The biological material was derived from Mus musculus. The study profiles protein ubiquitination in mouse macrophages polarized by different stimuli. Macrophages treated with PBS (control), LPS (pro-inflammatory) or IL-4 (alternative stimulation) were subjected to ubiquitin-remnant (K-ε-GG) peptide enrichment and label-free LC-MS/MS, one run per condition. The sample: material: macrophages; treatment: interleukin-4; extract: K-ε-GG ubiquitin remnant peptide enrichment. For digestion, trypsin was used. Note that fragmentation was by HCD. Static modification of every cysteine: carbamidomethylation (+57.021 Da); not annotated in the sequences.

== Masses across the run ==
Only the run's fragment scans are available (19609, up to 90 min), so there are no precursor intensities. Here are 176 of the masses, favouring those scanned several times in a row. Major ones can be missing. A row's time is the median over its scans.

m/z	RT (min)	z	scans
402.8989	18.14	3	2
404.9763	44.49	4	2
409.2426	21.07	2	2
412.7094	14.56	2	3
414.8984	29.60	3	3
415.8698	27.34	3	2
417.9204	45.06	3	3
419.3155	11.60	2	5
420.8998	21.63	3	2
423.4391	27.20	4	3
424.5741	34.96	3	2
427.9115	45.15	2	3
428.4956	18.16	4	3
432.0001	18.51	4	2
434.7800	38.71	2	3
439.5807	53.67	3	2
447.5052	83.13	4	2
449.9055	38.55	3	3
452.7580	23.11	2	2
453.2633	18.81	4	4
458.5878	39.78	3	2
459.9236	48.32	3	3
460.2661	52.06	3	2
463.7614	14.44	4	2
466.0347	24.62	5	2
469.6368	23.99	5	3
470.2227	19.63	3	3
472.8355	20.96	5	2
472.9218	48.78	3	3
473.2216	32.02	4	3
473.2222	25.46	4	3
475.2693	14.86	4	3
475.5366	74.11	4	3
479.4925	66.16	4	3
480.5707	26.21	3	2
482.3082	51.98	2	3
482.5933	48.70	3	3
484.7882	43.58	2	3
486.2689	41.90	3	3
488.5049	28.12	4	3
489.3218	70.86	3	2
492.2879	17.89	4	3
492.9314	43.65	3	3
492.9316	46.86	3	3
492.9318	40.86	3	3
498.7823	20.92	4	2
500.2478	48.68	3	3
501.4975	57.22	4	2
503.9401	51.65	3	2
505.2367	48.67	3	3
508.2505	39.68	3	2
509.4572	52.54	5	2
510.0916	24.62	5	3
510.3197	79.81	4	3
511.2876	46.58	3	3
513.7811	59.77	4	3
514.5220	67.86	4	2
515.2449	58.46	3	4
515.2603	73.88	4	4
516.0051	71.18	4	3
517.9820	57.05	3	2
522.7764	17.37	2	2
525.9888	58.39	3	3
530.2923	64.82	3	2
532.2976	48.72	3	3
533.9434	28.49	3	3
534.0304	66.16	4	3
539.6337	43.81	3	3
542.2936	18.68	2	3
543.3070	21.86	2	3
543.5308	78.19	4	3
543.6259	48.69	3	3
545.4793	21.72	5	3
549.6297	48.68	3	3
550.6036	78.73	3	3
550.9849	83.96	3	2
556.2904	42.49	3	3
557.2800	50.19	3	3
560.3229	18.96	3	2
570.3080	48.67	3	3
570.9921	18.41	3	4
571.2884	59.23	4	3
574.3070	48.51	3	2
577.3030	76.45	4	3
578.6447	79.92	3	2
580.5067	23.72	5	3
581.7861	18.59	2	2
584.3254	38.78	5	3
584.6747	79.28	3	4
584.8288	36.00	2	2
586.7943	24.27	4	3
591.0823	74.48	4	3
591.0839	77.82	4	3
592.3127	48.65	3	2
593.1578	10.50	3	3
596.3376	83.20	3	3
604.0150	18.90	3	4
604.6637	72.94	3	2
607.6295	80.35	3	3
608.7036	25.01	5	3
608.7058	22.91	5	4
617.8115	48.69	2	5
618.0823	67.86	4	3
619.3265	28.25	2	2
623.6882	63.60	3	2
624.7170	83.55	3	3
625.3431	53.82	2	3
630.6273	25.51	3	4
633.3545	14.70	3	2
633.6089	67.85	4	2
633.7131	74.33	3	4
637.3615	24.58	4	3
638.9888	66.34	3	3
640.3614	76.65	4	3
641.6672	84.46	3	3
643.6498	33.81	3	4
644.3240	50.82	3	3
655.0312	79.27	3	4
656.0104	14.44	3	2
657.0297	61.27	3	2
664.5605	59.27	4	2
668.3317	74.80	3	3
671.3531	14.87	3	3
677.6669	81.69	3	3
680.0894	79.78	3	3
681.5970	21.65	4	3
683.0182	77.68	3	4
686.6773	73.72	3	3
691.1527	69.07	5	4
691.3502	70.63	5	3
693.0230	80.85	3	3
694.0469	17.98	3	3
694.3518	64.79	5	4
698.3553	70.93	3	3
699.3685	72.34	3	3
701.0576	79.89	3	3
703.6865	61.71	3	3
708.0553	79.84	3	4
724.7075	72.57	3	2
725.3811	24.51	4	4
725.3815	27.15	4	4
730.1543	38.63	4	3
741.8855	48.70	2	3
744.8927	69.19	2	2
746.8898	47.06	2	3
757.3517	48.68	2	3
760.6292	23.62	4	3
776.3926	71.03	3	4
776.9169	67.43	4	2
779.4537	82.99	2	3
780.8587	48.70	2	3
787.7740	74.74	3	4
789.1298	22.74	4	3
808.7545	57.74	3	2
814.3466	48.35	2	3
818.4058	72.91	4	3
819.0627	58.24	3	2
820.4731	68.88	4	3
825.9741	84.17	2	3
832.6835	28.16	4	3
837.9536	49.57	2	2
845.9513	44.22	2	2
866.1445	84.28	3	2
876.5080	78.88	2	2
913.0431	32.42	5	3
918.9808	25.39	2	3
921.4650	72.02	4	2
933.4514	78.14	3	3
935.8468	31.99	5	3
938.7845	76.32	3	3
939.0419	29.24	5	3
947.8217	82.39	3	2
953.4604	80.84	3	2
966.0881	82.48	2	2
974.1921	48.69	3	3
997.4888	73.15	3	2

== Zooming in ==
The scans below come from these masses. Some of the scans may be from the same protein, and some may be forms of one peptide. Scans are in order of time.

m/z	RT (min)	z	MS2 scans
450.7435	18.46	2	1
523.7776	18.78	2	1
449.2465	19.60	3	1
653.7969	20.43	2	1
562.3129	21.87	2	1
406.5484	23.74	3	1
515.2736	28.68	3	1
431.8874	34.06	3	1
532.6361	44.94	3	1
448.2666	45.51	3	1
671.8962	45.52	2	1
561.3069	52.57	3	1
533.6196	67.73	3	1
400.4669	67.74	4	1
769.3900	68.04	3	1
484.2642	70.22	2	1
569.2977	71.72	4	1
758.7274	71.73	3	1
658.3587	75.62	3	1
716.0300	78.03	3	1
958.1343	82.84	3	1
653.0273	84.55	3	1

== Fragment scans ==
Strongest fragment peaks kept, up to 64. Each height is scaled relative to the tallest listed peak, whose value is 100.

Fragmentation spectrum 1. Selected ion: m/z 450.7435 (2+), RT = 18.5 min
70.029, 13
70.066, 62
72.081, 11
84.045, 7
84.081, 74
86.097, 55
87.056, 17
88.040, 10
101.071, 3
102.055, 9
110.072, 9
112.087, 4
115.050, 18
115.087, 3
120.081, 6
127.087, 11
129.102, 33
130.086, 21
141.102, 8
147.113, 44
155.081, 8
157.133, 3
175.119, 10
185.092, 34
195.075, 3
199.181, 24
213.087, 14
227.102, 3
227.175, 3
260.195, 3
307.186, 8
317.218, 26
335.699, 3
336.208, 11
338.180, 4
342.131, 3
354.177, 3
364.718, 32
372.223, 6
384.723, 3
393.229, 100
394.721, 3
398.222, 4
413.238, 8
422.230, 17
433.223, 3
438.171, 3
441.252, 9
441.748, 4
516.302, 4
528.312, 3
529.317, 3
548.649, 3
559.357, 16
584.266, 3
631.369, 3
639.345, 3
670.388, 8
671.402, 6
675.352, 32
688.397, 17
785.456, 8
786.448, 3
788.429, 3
Fragment assignments:
y1 147.113
y2 260.195
y3 317.218
y4 559.357
y5 688.397
y6 785.456
y6^2 393.229
b2 213.087
b3 342.131
b4 584.266
y1-18 129.102
y1-17 130.086
y5-18 670.388
y5-18^2 335.699
b2-18 195.075
a1 88.040
a2 185.092
internal PE 227.102
internal PEK[GG]GI 639.345
Imm-P 70.066
Imm-E-18 84.045
Imm-K-17 84.081
Imm-L/I 86.097
Imm-E 102.055
Hits: {"DPEK[GG]GIK": "high"}
Protein: Pleckstrin (Plek, Q9JHK5)

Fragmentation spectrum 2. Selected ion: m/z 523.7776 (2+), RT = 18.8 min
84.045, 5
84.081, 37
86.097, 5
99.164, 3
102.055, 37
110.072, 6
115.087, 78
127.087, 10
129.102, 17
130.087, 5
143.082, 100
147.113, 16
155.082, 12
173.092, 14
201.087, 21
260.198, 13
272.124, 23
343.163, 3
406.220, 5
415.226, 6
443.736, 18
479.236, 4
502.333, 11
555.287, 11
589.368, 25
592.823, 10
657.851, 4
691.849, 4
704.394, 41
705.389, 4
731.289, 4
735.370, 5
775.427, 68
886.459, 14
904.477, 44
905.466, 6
Fragment assignments:
y1 147.113
y2 260.198
y3 502.333
y4 589.368
y5 704.394
y6 775.427
y7 904.477
b2 143.082
b3 272.124
b4 343.163
y1-18 129.102
y1-17 130.087
y7-18 886.459
y7-18^2 443.736
a2 115.087
internal AE-28 173.092
internal AE 201.087
Imm-E-18 84.045
Imm-K-17 84.081
Imm-L/I 86.097
Imm-E 102.055
Hits: {"AAEADSK[GG]LK": "high"}
Protein: Metastasis-associated protein MTA2 (Mta2, Q9R190)

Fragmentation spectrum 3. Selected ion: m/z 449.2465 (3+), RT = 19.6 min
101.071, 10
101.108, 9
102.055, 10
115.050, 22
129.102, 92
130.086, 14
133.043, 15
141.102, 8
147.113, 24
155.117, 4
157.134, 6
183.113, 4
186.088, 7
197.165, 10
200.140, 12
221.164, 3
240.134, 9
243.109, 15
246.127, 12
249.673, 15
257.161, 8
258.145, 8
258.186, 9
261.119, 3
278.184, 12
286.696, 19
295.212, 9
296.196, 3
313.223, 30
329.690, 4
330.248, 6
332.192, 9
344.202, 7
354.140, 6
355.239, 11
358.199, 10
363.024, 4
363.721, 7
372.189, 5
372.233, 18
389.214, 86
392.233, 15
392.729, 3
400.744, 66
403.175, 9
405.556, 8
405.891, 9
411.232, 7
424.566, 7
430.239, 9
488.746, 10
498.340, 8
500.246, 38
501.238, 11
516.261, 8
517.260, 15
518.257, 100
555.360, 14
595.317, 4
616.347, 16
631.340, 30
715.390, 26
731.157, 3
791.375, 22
Fragment assignments:
y1 147.113
y3 332.192
y4 389.214
y5 518.257
y6 631.340
y7 791.375
y8^2 517.260
b2 200.140
b3 313.223
b4 555.360
b4^2 278.184
b5 715.390
b5^2 358.199
y1-18 129.102
y1-17 130.086
y2-18 257.161
y2-17 258.145
y4-17 372.189
y5-18 500.246
b2-17 183.113
b3-18 295.212
b3-17 296.196
a1 101.108
internal GG 115.050
internal GQ 186.088
internal GGQ 243.109
internal K[GG]C 403.175
internal IK[GG]C 516.261
Imm-Q 101.071
Imm-E 102.055
Imm-C(cam) 133.043
Hits: {"KAIK[GG]CIEGGQK": "high"}
Protein: Pleckstrin (Plek, Q9JHK5)

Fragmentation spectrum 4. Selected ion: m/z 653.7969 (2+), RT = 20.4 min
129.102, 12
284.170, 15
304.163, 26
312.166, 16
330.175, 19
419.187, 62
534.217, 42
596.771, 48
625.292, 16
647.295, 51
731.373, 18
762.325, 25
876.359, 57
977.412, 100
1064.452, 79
Fragment assignments:
y2 304.163
y3 419.187
y4 534.217
y5 647.295
y6 762.325
y7 876.359
y8 977.412
y9 1064.452
b2 330.175
b2-18 312.166
Hits: {"K[GG]STNDIDDRE": "high"}
Protein: Chemokine-like factor (Cklf, Q9DAS1)

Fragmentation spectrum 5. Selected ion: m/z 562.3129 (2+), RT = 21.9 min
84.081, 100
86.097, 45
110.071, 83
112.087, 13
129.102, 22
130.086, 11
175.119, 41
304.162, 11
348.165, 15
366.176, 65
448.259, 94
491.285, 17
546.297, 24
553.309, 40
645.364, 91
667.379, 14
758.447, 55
Fragment assignments:
y1 175.119
y2 304.162
y3 546.297
y4 645.364
y5 758.447
y6^2 448.259
b3 366.176
b3-18 348.165
precursor-18^2 553.309
Imm-L/I 86.097
Imm-H 110.071
Imm-R-17 112.087
Hits: {"LDHIVK[GG]ER": "high"}
Protein: Pescadillo homolog (Pes1, Q9EQ61)

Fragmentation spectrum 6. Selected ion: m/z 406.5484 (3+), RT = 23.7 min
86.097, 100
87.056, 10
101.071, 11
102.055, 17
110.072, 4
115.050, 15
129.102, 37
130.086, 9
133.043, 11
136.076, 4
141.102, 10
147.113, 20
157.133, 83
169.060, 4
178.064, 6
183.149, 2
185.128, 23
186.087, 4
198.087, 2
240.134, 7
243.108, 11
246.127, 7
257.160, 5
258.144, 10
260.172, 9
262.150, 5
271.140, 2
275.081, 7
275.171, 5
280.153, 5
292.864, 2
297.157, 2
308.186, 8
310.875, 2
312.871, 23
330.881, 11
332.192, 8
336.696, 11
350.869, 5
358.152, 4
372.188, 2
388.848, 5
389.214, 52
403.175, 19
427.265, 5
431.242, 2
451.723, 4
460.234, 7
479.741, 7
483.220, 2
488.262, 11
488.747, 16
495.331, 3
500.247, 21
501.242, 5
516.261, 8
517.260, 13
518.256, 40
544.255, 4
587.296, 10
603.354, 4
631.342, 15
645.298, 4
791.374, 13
Against scan 3, the neutral mass is about 128.09 Da lighter. Recurring here: that scan's y1, y3, y4, y5, y6, y7 and y8^2. Shifted by that mass: that scan's b3 to 185.128 (b2 here), b4 to 427.265 (b3 here), b5 to 587.296 (b4 here).
Fragment assignments:
y1 147.113
y2 275.171
y3 332.192
y4 389.214
y5 518.256
y6 631.342
y7 791.374
y8^2 517.260
b2 185.128
b3 427.265
b4 587.296
y1-18 129.102
y1-17 130.086
y2-18 257.160
y2-17 258.144
y4-17 372.188
y5-18 500.247
a2 157.133
internal GG-28 87.056
internal GG 115.050
internal GQ 186.087
internal GGQ 243.108
internal K[GG]C 403.175
internal IK[GG]C 516.261
internal K[GG]CIE 645.298
Imm-L/I 86.097
Imm-Q 101.071
Imm-E 102.055
Imm-C(cam) 133.043
Hits: {"AIK[GG]CIEGGQK": "high"}
Protein: Pleckstrin (Plek, Q9JHK5)

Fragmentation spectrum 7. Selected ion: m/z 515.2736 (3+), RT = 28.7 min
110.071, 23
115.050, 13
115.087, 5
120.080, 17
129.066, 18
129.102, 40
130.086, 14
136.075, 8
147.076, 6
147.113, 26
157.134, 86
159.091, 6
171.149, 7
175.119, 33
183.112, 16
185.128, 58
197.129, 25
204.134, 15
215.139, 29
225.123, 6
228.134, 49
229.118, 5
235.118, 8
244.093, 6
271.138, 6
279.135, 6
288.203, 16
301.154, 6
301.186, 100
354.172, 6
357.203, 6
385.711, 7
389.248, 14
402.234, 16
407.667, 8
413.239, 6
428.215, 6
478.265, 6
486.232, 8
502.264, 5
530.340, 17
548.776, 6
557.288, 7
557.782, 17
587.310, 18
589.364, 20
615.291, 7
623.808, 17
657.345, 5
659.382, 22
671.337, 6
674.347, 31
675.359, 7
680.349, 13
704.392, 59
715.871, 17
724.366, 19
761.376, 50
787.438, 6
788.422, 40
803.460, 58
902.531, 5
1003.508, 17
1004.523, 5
Fragment assignments:
y1 147.113
y2 204.134
y3 301.186
y4 402.234
y6 587.310
y7 674.347
y8 761.376
y9 1003.508
y9^2 502.264
y11^2 623.808
y12^2 680.349
y13^2 715.871
b2 185.128
b4 413.239
y1-18 129.102
y1-17 130.086
y10-18^2 557.288
y10-17^2 557.782
y11-17^2 615.291
y12-18^2 671.337
a2 157.134
internal LD 229.118
internal DQ 244.093
internal ALDQ 428.215
internal DQK[GG] 486.232
Hits: {"LALDQK[GG]SSGQTPGK": "high"}
Protein: Sodium/hydrogen exchanger 9 (Slc9a9, Q8BZ00)

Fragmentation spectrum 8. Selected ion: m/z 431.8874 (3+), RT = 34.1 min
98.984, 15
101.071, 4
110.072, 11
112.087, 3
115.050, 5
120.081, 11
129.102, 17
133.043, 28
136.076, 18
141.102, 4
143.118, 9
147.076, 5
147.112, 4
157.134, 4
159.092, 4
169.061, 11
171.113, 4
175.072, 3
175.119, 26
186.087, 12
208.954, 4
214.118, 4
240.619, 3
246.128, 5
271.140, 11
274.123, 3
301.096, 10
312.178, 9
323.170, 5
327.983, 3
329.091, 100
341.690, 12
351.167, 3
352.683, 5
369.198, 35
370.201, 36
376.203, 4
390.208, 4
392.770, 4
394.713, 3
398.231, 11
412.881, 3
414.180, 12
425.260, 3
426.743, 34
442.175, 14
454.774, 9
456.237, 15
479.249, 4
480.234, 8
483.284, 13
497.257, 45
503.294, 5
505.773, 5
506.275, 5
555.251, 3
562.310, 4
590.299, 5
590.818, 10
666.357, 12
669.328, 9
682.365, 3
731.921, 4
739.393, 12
Fragment assignments:
y1 175.119
y2 312.178
y3 369.198
y4 497.257
y5 739.393
y5^2 370.201
y6^2 426.743
y7^2 483.284
b2 169.061
b3 329.091
b4 442.175
y4-18 479.249
y4-17 480.234
y4-17^2 240.619
a3 301.096
a4 414.180
internal QG 186.087
internal CL-28 246.128
internal CL 274.123
Imm-Q 101.071
Imm-H 110.072
Imm-R-17 112.087
Imm-C(cam) 133.043
Hits: {"[Gln->pyro-Glu]-QGCLLK[GG]QGHR": "high"}
Protein: Pleckstrin (Plek, Q9JHK5)

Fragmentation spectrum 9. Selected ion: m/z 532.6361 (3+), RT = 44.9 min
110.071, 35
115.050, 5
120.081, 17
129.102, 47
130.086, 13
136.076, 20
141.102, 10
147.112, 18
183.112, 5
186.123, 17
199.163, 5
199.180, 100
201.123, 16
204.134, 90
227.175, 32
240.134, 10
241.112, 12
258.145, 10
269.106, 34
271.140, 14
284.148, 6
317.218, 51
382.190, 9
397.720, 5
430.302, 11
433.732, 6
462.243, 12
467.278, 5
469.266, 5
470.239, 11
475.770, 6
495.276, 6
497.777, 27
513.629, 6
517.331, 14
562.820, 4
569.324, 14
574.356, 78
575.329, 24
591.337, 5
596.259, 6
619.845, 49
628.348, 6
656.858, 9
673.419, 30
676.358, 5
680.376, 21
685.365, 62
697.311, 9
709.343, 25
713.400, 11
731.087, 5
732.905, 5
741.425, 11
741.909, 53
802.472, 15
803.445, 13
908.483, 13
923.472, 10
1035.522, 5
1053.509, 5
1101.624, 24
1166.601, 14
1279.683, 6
Fragment assignments:
y1 147.112
y2 204.134
y3 317.218
y4 430.302
y5 517.331
y6 574.356
y7 673.419
y8 802.472
y10 1101.624
y11^2 619.845
y12^2 685.365
y13^2 741.909
b2 227.175
b4 495.276
b6^2 397.720
b7 923.472
b7^2 462.243
b10 1166.601
b11 1279.683
y1-18 129.102
y1-17 130.086
y2-18 186.123
y12-18^2 676.358
y13-18^2 732.905
a2 199.180
a4 467.278
internal SI-18 183.112
internal SI 201.123
internal GSI-18 240.134
internal MH-28 241.112
internal GSI 258.145
internal MH 269.106
internal LMH 382.190
Imm-H 110.071
Hits: {"LLMHGK[GG]EVGSIIGK": "high"}
Protein: Poly(rC)-binding protein 1 (Pcbp1, P60335) (or a close relative)

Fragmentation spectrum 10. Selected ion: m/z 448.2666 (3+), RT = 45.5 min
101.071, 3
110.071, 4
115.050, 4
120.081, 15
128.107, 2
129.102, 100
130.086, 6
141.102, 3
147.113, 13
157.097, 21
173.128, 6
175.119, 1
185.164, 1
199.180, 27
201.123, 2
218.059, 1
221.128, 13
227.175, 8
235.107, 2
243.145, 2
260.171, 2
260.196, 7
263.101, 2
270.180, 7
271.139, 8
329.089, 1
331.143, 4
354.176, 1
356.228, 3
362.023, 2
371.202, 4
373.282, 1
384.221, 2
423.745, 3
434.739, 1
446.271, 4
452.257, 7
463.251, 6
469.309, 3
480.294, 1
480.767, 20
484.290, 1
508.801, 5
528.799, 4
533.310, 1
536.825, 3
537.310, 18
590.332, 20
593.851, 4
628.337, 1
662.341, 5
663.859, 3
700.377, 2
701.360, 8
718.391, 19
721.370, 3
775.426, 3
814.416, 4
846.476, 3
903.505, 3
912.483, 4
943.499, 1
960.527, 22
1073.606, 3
Fragment assignments:
y1 147.113
y2 260.196
y3 373.282
y4 533.310
y5 590.332
y6 718.391
y7 960.527
y7^2 480.767
y8 1073.606
y8^2 537.310
y9^2 593.851
b2 157.097
b3 270.180
y1-17 130.086
y6-17 701.360
y7-17 943.499
y8-17^2 528.799
a2 129.102
internal II-28 199.180
internal GC 218.059
internal II 227.175
internal GCL 331.143
internal IK[GG] 356.228
internal K[GG]Q 371.202
internal IIK[GG] 469.309
internal IK[GG]Q 484.290
Imm-Q 101.071
Hits: {"GVIIK[GG]QGCLLK": "high"}
Protein: Pleckstrin (Plek, Q9JHK5)

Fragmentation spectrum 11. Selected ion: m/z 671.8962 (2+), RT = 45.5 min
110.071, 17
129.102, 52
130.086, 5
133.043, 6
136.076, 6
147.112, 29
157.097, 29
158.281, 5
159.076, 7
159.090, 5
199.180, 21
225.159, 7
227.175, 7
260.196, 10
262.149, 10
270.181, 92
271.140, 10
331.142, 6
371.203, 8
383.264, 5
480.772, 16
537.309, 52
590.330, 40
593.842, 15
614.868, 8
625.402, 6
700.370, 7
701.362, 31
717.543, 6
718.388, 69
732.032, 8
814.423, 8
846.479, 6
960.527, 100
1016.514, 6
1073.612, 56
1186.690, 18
The same neutral mass as scan 10, in a different charge state and at about the same time. Shared peaks include scan 10's y1, y2, y5, y6, y7, y7^2, y8 and y8^2.
Fragment assignments:
y1 147.112
y2 260.196
y5 590.330
y6 718.388
y7 960.527
y7^2 480.772
y8 1073.612
y8^2 537.309
y9 1186.690
b2 157.097
b3 270.181
b4 383.264
b5 625.402
y1-17 130.086
y6-17 701.362
a2 129.102
internal II-28 199.180
internal II 227.175
internal GCL 331.142
internal K[GG]Q 371.203
Imm-C(cam) 133.043
Hits: {"GVIIK[GG]QGCLLK": "high"}
Protein: Pleckstrin (Plek, Q9JHK5)

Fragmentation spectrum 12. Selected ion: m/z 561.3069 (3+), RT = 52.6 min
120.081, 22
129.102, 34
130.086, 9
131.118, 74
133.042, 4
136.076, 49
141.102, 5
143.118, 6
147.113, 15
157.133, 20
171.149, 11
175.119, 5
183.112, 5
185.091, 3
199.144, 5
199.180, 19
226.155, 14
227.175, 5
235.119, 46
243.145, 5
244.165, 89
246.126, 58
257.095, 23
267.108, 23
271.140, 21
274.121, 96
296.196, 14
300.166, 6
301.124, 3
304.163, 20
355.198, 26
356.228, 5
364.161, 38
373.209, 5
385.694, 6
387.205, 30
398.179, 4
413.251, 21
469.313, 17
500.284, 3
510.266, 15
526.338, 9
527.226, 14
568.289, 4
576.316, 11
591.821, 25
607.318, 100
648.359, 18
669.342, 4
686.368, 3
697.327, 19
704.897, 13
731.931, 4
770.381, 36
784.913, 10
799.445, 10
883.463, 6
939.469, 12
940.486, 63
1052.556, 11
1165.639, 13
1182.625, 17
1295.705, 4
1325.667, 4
Fragment assignments:
y1 147.113
y2 244.165
y3 373.209
y4 510.266
y5 607.318
y5^2 304.163
y6 770.381
y6^2 385.694
y7 883.463
y8 940.486
y9 1182.625
y9^2 591.821
y10 1295.705
y10^2 648.359
y11^2 704.897
y12^2 784.913
b2 274.121
b3 387.205
b4 500.284
b6 799.445
y1-18 129.102
y1-17 130.086
y2-18 226.155
y3-18 355.198
a2 246.126
internal IL-28 199.180
internal IL 227.175
internal PH 235.119
internal HE 267.108
internal K[GG]G 300.166
internal LK[GG] 356.228
internal PHE 364.161
internal YPH 398.179
internal LK[GG]G 413.251
internal ILK[GG] 469.313
internal YPHE 527.226
internal K[GG]GIY 576.316
Imm-C(cam) 133.042
Imm-Y 136.076
Hits: {"LCILK[GG]GIYPHEPK": "high"}
Protein: Pescadillo homolog (Pes1, Q9EQ61)

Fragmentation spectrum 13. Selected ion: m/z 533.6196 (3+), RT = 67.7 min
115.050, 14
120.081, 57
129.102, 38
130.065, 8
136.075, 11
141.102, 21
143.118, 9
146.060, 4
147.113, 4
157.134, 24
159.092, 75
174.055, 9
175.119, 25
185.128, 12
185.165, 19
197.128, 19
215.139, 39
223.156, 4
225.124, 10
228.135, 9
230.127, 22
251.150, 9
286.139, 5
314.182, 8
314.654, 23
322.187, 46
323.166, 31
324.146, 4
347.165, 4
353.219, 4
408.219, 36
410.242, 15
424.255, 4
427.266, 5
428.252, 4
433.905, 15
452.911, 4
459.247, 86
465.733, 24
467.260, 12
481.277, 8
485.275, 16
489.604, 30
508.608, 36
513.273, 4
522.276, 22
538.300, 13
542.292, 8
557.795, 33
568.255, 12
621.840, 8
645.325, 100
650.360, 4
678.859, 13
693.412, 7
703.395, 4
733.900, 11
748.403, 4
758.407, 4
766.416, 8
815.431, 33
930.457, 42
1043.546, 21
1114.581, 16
Fragment assignments:
y1 175.119
y2 322.187
y3 459.247
y3^2 230.127
y4 645.325
y4^2 323.166
y5 758.407
y6 815.431
y6^2 408.219
y7 930.457
y7^2 465.733
y8 1043.546
y8^2 522.276
y9 1114.581
y9^2 557.795
y10^2 678.859
y10^3 452.911
b3 485.275
y4-17^2 314.654
y8-18^2 513.273
b2-18 225.124
b3-18 467.260
b4-18 538.300
b6-18 766.416
a2 215.139
internal AL-28 157.134
internal AL 185.128
internal LDG 286.139
internal K[GG]A 314.182
internal WH 324.146
internal LK[GG]A 427.266
internal K[GG]ALD 542.292
Imm-F 120.081
Imm-W 159.092
Hits: {"ELK[GG]ALDGLWHFR": "high"}
Protein: Beta-glucuronidase (Gusb, P12265)

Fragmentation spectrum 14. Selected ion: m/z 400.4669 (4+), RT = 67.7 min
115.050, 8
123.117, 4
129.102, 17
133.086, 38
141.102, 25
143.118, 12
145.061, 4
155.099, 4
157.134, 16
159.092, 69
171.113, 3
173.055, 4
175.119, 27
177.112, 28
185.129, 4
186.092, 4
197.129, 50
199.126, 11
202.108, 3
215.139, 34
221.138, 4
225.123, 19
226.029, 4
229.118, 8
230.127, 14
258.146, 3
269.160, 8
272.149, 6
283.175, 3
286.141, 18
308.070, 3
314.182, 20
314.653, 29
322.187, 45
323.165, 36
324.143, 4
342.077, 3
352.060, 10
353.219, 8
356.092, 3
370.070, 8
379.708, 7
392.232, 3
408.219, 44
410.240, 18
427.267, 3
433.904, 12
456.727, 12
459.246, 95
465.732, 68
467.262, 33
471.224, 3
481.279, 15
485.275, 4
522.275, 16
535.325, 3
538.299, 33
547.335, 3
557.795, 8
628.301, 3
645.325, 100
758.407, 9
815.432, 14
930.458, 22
The same neutral mass as scan 13, at another charge and at about the same time. The peaks in common include that scan's y4^2, y5, y6, y6^2, y7, y7^2, y8^2 and y9^2.
Fragment assignments:
y1 175.119
y2 322.187
y3 459.246
y3^2 230.127
y4 645.325
y4^2 323.165
y5 758.407
y5^2 379.708
y6 815.432
y6^2 408.219
y7 930.458
y7^2 465.732
y8^2 522.275
y9^2 557.795
b3 485.275
y4-17 628.301
y4-17^2 314.653
y7-18^2 456.727
b2-18 225.123
b3-18 467.262
b4-18 538.299
a2 215.139
internal GL-28 143.118
internal DG-28 145.061
internal AL-28 157.134
internal GL 171.113
internal DG 173.055
internal AL 185.129
internal LD 229.118
internal LDG 286.141
internal K[GG]A 314.182
internal WH 324.143
internal LK[GG]A 427.267
Imm-W 159.092
Hits: {"ELK[GG]ALDGLWHFR": "high"}
Protein: Beta-glucuronidase (Gusb, P12265)

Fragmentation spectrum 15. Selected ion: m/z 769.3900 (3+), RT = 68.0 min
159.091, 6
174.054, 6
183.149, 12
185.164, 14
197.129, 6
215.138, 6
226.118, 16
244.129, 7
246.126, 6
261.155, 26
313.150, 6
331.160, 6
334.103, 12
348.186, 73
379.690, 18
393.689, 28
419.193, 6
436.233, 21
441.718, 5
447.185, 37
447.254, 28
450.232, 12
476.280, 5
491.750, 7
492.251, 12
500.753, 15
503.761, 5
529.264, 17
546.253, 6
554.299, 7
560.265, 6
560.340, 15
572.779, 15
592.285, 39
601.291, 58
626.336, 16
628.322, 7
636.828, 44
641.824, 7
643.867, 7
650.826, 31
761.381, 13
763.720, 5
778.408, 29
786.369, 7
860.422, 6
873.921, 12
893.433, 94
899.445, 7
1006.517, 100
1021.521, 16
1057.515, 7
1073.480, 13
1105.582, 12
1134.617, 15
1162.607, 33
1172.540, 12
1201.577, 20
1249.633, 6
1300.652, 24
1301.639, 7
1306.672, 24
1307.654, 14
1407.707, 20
Fragment assignments:
y2 261.155
y3 348.186
y4 447.254
y5 560.340
y6 778.408
y7 893.433
y8 1006.517
y8^2 503.761
y9 1105.582
y10 1162.607
y11 1249.633
y12 1306.672
y13 1407.707
b5 626.336
b6 786.369
b6^2 393.689
b7 899.445
b7^2 450.232
b8^2 500.753
b9 1057.515
b9^2 529.264
b10^2 572.779
b11 1201.577
b11^2 601.291
b12 1300.652
b12^2 650.826
b15^2 873.921
y2-17 244.129
y3-17 331.160
y6-17 761.381
b7-17^2 441.718
b8-18^2 491.750
b11-18^2 592.285
b12-18^2 641.824
precursor-17^3 763.720
internal LT-18 197.129
internal LT 215.138
internal DW[Dioxidation] 334.103
internal IDW[Dioxidation] 447.185
internal VIDW[Dioxidation] 546.253
Imm-W 159.091
Hits: {"KVFNHCLTGSGVIDW[Dioxidation]LVSNK": "fairly high"}
Protein: Pleckstrin (Plek, Q9JHK5)

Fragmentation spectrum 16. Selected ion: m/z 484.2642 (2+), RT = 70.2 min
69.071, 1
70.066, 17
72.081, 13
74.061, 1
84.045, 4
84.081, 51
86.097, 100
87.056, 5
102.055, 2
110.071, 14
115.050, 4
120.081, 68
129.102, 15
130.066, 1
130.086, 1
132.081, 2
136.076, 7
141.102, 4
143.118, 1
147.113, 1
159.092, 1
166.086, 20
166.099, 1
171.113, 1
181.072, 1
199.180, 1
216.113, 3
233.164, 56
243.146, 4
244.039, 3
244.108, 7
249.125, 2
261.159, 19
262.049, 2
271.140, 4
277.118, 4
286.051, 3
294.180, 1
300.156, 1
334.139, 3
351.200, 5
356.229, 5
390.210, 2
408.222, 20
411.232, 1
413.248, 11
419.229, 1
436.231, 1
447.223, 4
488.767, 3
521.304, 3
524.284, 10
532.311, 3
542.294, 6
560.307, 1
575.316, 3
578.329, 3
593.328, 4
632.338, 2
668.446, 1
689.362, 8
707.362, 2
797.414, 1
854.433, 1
Fragment assignments:
y1 166.086
y2 408.222
y3 521.304
y4 578.329
y5 707.362
y6 854.433
b2 261.159
b4 447.223
b5 560.307
y2-18 390.210
y5-18 689.362
b2-18 243.146
b5-18 542.294
a2 233.164
a4 419.229
a5 532.311
internal GL-28 143.118
internal GL 171.113
internal FE-28 249.125
internal FE 277.118
internal EGL 300.156
internal FEG 334.139
internal LK[GG] 356.229
internal GLK[GG] 413.248
Imm-E-18 84.045
Imm-L/I 86.097
Imm-E 102.055
Imm-F 120.081
Hits: {"LFEGLK[GG]F": "high"}
Protein: Pescadillo homolog (Pes1, Q9EQ61)

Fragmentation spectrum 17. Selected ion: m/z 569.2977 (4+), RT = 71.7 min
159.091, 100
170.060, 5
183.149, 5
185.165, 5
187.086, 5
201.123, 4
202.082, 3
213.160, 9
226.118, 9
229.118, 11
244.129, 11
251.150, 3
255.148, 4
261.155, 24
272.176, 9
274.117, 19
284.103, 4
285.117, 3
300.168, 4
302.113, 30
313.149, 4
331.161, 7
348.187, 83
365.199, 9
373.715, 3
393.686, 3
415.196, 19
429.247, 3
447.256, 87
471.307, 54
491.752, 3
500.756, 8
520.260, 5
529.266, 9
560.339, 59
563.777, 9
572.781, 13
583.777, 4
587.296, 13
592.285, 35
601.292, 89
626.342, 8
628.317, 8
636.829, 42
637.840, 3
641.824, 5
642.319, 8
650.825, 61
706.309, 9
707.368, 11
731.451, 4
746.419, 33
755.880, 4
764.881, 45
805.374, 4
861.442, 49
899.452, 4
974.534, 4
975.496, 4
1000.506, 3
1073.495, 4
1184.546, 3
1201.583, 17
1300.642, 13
Relative to scan 15, this peptide measures about 31.99 Da lighter. Shared peaks include that scan's b11, b11^2, b12, b12^2, y2, y3, y4 and y5. Shifted by that mass: that scan's y6 to 746.419, y7 to 861.442, y8 to 974.534.
Fragment assignments:
y2 261.155
y3 348.187
y4 447.256
y5 560.339
y6 746.419
y6^2 373.715
y7 861.442
y8 974.534
y12^2 637.840
b5 626.342
b6^2 393.686
b7 899.452
b8 1000.506
b8^2 500.756
b9^2 529.266
b10^2 572.781
b11 1201.583
b11^2 601.292
b12 1300.642
b12^2 650.825
b13^2 707.368
b14^2 764.881
y2-17 244.129
y3-17 331.161
y4-18 429.247
y6-17^2 365.199
b8-18^2 491.752
b9-18^2 520.260
b10-18^2 563.777
b11-17 1184.546
b11-18^2 592.285
b12-18^2 641.824
b12-17^2 642.319
b14-18^2 755.880
internal VI-28 185.165
internal ID-28 201.123
internal SN 202.082
internal VI 213.160
internal ID 229.118
internal WL-28 272.176
internal DW-28 274.117
internal WL 300.168
internal DW 302.113
internal IDW 415.196
Imm-W 159.091
Hits: {"KVFNHCLTGSGVIDWLVSNK": "high"}
Protein: Pleckstrin (Plek, Q9JHK5)

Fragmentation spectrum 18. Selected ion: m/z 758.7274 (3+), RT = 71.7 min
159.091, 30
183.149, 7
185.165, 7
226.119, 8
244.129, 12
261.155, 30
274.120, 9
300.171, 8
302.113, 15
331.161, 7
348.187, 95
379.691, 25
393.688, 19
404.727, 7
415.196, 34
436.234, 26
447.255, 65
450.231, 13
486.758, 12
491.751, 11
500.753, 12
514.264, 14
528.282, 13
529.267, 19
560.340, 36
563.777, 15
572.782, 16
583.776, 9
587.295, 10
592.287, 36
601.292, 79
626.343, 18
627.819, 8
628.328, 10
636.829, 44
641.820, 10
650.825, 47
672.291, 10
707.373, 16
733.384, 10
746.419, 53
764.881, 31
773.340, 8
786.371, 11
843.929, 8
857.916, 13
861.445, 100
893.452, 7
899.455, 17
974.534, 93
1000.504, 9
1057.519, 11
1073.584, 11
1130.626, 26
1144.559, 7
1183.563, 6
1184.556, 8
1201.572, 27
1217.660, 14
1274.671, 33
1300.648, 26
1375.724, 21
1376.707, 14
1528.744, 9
The same neutral mass as scan 17, in a different charge state and at about the same time. Recurring here: scan 17's b14^2, y2, y3, y4, y5, y6, y7 and y8.
Fragment assignments:
y2 261.155
y3 348.187
y4 447.255
y5 560.340
y6 746.419
y7 861.445
y8 974.534
y9 1073.584
y10 1130.626
y11 1217.660
y12 1274.671
y13 1375.724
y16^2 893.452
b5 626.343
b6 786.371
b6^2 393.688
b7 899.455
b7^2 450.231
b8 1000.504
b8^2 500.753
b9 1057.519
b9^2 529.267
b10 1144.559
b10^2 572.782
b11 1201.572
b11^2 601.292
b12 1300.648
b12^2 650.825
b13^2 707.373
b14 1528.744
b14^2 764.881
b15^2 857.916
y2-17 244.129
y3-17 331.161
b8-18^2 491.751
b10-18^2 563.777
b11-18 1183.563
b11-17 1184.556
b11-18^2 592.287
b12-18^2 641.820
internal CL 274.120
internal WL 300.171
internal DW 302.113
internal IDW 415.196
internal VIDW 514.264
internal IDWL 528.282
Imm-W 159.091
Hits: {"KVFNHCLTGSGVIDWLVSNK": "high"}
Protein: Pleckstrin (Plek, Q9JHK5)

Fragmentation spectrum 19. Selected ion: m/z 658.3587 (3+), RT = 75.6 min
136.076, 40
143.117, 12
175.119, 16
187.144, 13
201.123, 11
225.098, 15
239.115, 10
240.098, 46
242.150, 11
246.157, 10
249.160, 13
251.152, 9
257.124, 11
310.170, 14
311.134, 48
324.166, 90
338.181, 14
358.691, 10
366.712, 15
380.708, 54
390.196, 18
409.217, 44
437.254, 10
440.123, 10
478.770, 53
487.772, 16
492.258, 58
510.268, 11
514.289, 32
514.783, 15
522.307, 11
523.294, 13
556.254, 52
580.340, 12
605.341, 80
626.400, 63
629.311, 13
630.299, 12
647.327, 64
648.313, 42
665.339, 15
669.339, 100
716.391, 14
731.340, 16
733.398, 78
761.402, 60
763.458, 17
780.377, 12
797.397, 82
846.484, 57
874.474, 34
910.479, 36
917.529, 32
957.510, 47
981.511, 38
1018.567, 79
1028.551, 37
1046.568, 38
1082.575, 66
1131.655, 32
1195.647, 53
Fragment assignments:
y1 175.119
y2 246.157
y3 409.217
y4 556.254
y5 669.339
y6 797.397
y7 910.479
y8 981.511
y9 1082.575
y10 1195.647
b2 257.124
b6 665.339
y4-64 492.258
y5-64 605.341
y6-64 733.398
y6-17 780.377
y7-64 846.484
y9-64 1018.567
y10-64 1131.655
b2-18 239.115
b2-17 240.098
b3-17 311.134
b5-18 510.268
b6-18 647.327
b6-17 648.313
b6-18^2 324.166
b7-17 761.402
b7-18^2 380.708
b8-17 874.474
b8-18^2 437.254
b9-18^2 487.772
b10-17 1046.568
b10-18^2 523.294
internal LS 201.123
internal SH 225.098
internal LQ 242.150
internal HI 251.152
internal LSH 338.181
Imm-Y 136.076
Hits: {"QQALSHILTALQIM[Oxidation]YAR": "high"}
Protein: E3 ubiquitin-protein ligase HERC2 (Herc2, Q4U2R1)

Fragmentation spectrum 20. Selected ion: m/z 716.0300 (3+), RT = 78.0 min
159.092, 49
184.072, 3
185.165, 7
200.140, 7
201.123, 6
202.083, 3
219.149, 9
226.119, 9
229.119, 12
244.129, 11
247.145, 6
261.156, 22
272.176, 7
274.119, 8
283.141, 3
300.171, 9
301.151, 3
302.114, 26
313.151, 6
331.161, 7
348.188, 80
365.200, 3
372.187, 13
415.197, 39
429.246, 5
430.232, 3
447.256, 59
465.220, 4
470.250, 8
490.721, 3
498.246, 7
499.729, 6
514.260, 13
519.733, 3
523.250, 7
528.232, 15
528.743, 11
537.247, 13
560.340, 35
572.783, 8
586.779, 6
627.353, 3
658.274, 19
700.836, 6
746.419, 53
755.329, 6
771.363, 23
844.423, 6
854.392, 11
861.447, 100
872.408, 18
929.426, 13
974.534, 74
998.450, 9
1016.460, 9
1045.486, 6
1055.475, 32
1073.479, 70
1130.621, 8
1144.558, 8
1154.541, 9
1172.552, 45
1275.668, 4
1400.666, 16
Relative to scan 18, this peptide measures about 128.09 Da lighter. Recurring here: scan 18's y2, y3, y4, y5, y6, y7, y8 and y10. Shifted by that mass: that scan's b5 to 498.246 (b4 here), b6 to 658.274 (b5 here), b7 to 771.363 (b6 here), b8 to 872.408 (b7 here), b9 to 929.426 (b8 here).
Fragment assignments:
y2 261.156
y3 348.188
y4 447.256
y5 560.340
y6 746.419
y7 861.447
y8 974.534
y10 1130.621
b2 247.145
b4 498.246
b5 658.274
b6 771.363
b7 872.408
b8 929.426
b8^2 465.220
b9 1016.460
b10 1073.479
b10^2 537.247
b11 1172.552
b11^2 586.779
b13 1400.666
b13^2 700.836
y2-17 244.129
y3-17 331.161
y4-18 429.246
y4-17 430.232
y6-17^2 365.200
y7-17 844.423
b7-18 854.392
b9-18 998.450
b9-18^2 499.729
b10-18 1055.475
b11-18 1154.541
a2 219.149
a4 470.250
a10 1045.486
a11 1144.558
internal SN-18 184.072
internal ID-28 201.123
internal SN 202.083
internal ID 229.119
internal WL-28 272.176
internal DW-28 274.119
internal VSN-18 283.141
internal WL 300.171
internal VSN 301.151
internal DW 302.114
internal IDW 415.197
Imm-W 159.092
Hits: {"VFNHCLTGSGVIDWLVSNK": "high"}
Protein: Pleckstrin (Plek, Q9JHK5)

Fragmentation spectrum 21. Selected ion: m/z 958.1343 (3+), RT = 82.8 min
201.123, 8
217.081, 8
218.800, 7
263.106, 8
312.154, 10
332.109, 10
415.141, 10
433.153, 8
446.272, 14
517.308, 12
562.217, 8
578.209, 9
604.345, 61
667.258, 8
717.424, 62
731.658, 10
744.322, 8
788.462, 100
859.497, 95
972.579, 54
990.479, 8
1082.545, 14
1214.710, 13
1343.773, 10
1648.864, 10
Fragment assignments:
y4 446.272
y5 517.308
y6 604.345
y7 717.424
y8 788.462
y9 859.497
y10 972.579
y11 1214.710
y12 1343.773
y15 1648.864
y18^2 990.479
y20^2 1082.545
b2 201.123
b3-18 312.154
internal SE 217.081
internal SED 332.109
internal SEDT 433.153
Hits: {"ISEDTYALDSESSMEK[GG]LAALSASLAR": "high"}
Protein: Pescadillo homolog (Pes1, Q9EQ61)

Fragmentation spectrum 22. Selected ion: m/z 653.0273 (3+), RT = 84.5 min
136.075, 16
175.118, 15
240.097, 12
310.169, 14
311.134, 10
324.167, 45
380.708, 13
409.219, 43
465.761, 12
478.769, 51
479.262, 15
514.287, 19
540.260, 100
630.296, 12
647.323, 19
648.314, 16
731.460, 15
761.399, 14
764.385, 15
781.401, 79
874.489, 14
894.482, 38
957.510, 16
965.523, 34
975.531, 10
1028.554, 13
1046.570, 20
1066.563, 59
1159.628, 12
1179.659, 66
Relative to scan 19, the neutral mass is about 15.99 Da lighter. Recurring here: scan 19's y1 and y3. Moved by the same mass: scan 19's y4 to 540.260, y6 to 781.401, y7 to 894.482, y8 to 965.523, y9 to 1066.563.
Fragment assignments:
y1 175.118
y3 409.219
y4 540.260
y6 781.401
y7 894.482
y8 965.523
y9 1066.563
y10 1179.659
y6-17 764.385
b2-17 240.097
b3-17 311.134
b6-18 647.323
b6-17 648.314
b6-18^2 324.167
b7-17 761.399
b7-18^2 380.708
b9-17 975.531
b10-17 1046.570
Imm-Y 136.075
Hits: {"QQALSHILTALQIMYAR": "high"}
Protein: E3 ubiquitin-protein ligase HERC2 (Herc2, Q4U2R1)

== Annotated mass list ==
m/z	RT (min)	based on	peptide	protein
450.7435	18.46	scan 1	DPEK[GG]GIK	Plek
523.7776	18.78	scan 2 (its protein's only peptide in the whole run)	AAEADSK[GG]LK	Mta2 (rests on one peptide)
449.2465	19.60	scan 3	KAIK[GG]CIEGGQK	Plek
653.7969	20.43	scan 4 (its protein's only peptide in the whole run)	K[GG]STNDIDDRE	Cklf (rests on one peptide)
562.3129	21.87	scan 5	LDHIVK[GG]ER	Pes1
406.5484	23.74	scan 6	AIK[GG]CIEGGQK	Plek
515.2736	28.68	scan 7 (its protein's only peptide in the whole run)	LALDQK[GG]SSGQTPGK	Slc9a9 (rests on one peptide)
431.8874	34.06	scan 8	[Gln->pyro-Glu]-QGCLLK[GG]QGHR	Plek
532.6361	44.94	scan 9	LLMHGK[GG]EVGSIIGK	Pcbp1 (or a close relative)
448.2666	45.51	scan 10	GVIIK[GG]QGCLLK	Plek
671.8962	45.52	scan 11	GVIIK[GG]QGCLLK	Plek
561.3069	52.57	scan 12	LCILK[GG]GIYPHEPK	Pes1
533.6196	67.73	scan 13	ELK[GG]ALDGLWHFR	Gusb
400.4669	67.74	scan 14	ELK[GG]ALDGLWHFR	Gusb
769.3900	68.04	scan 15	KVFNHCLTGSGVIDW[Dioxidation]LVSNK	Plek
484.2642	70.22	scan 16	LFEGLK[GG]F	Pes1
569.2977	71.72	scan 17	KVFNHCLTGSGVIDWLVSNK	Plek
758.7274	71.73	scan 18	KVFNHCLTGSGVIDWLVSNK	Plek
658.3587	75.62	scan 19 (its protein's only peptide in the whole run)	QQALSHILTALQIM[Oxidation]YAR	Herc2 (rests on one peptide)
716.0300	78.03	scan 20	VFNHCLTGSGVIDWLVSNK	Plek
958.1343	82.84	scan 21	ISEDTYALDSESSMEK[GG]LAALSASLAR	Pes1
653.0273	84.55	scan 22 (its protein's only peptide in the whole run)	QQALSHILTALQIMYAR	Herc2 (rests on one peptide)

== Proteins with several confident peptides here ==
- Scans 1, 3, 6, 8, 10, 11, 15, 17, 18 and 20: 7 peptides of Pleckstrin (Plek, Q9JHK5). These scans cover residues 98-108, 135-141, 150-169 and 243-257 of its 350 residues.
- Scans 5, 12, 16 and 21: 4 peptides of Pescadillo homolog (Pes1, Q9EQ61). These scans cover residues 37-49, 116-123, 260-285 and 325-331 of its 584 residues.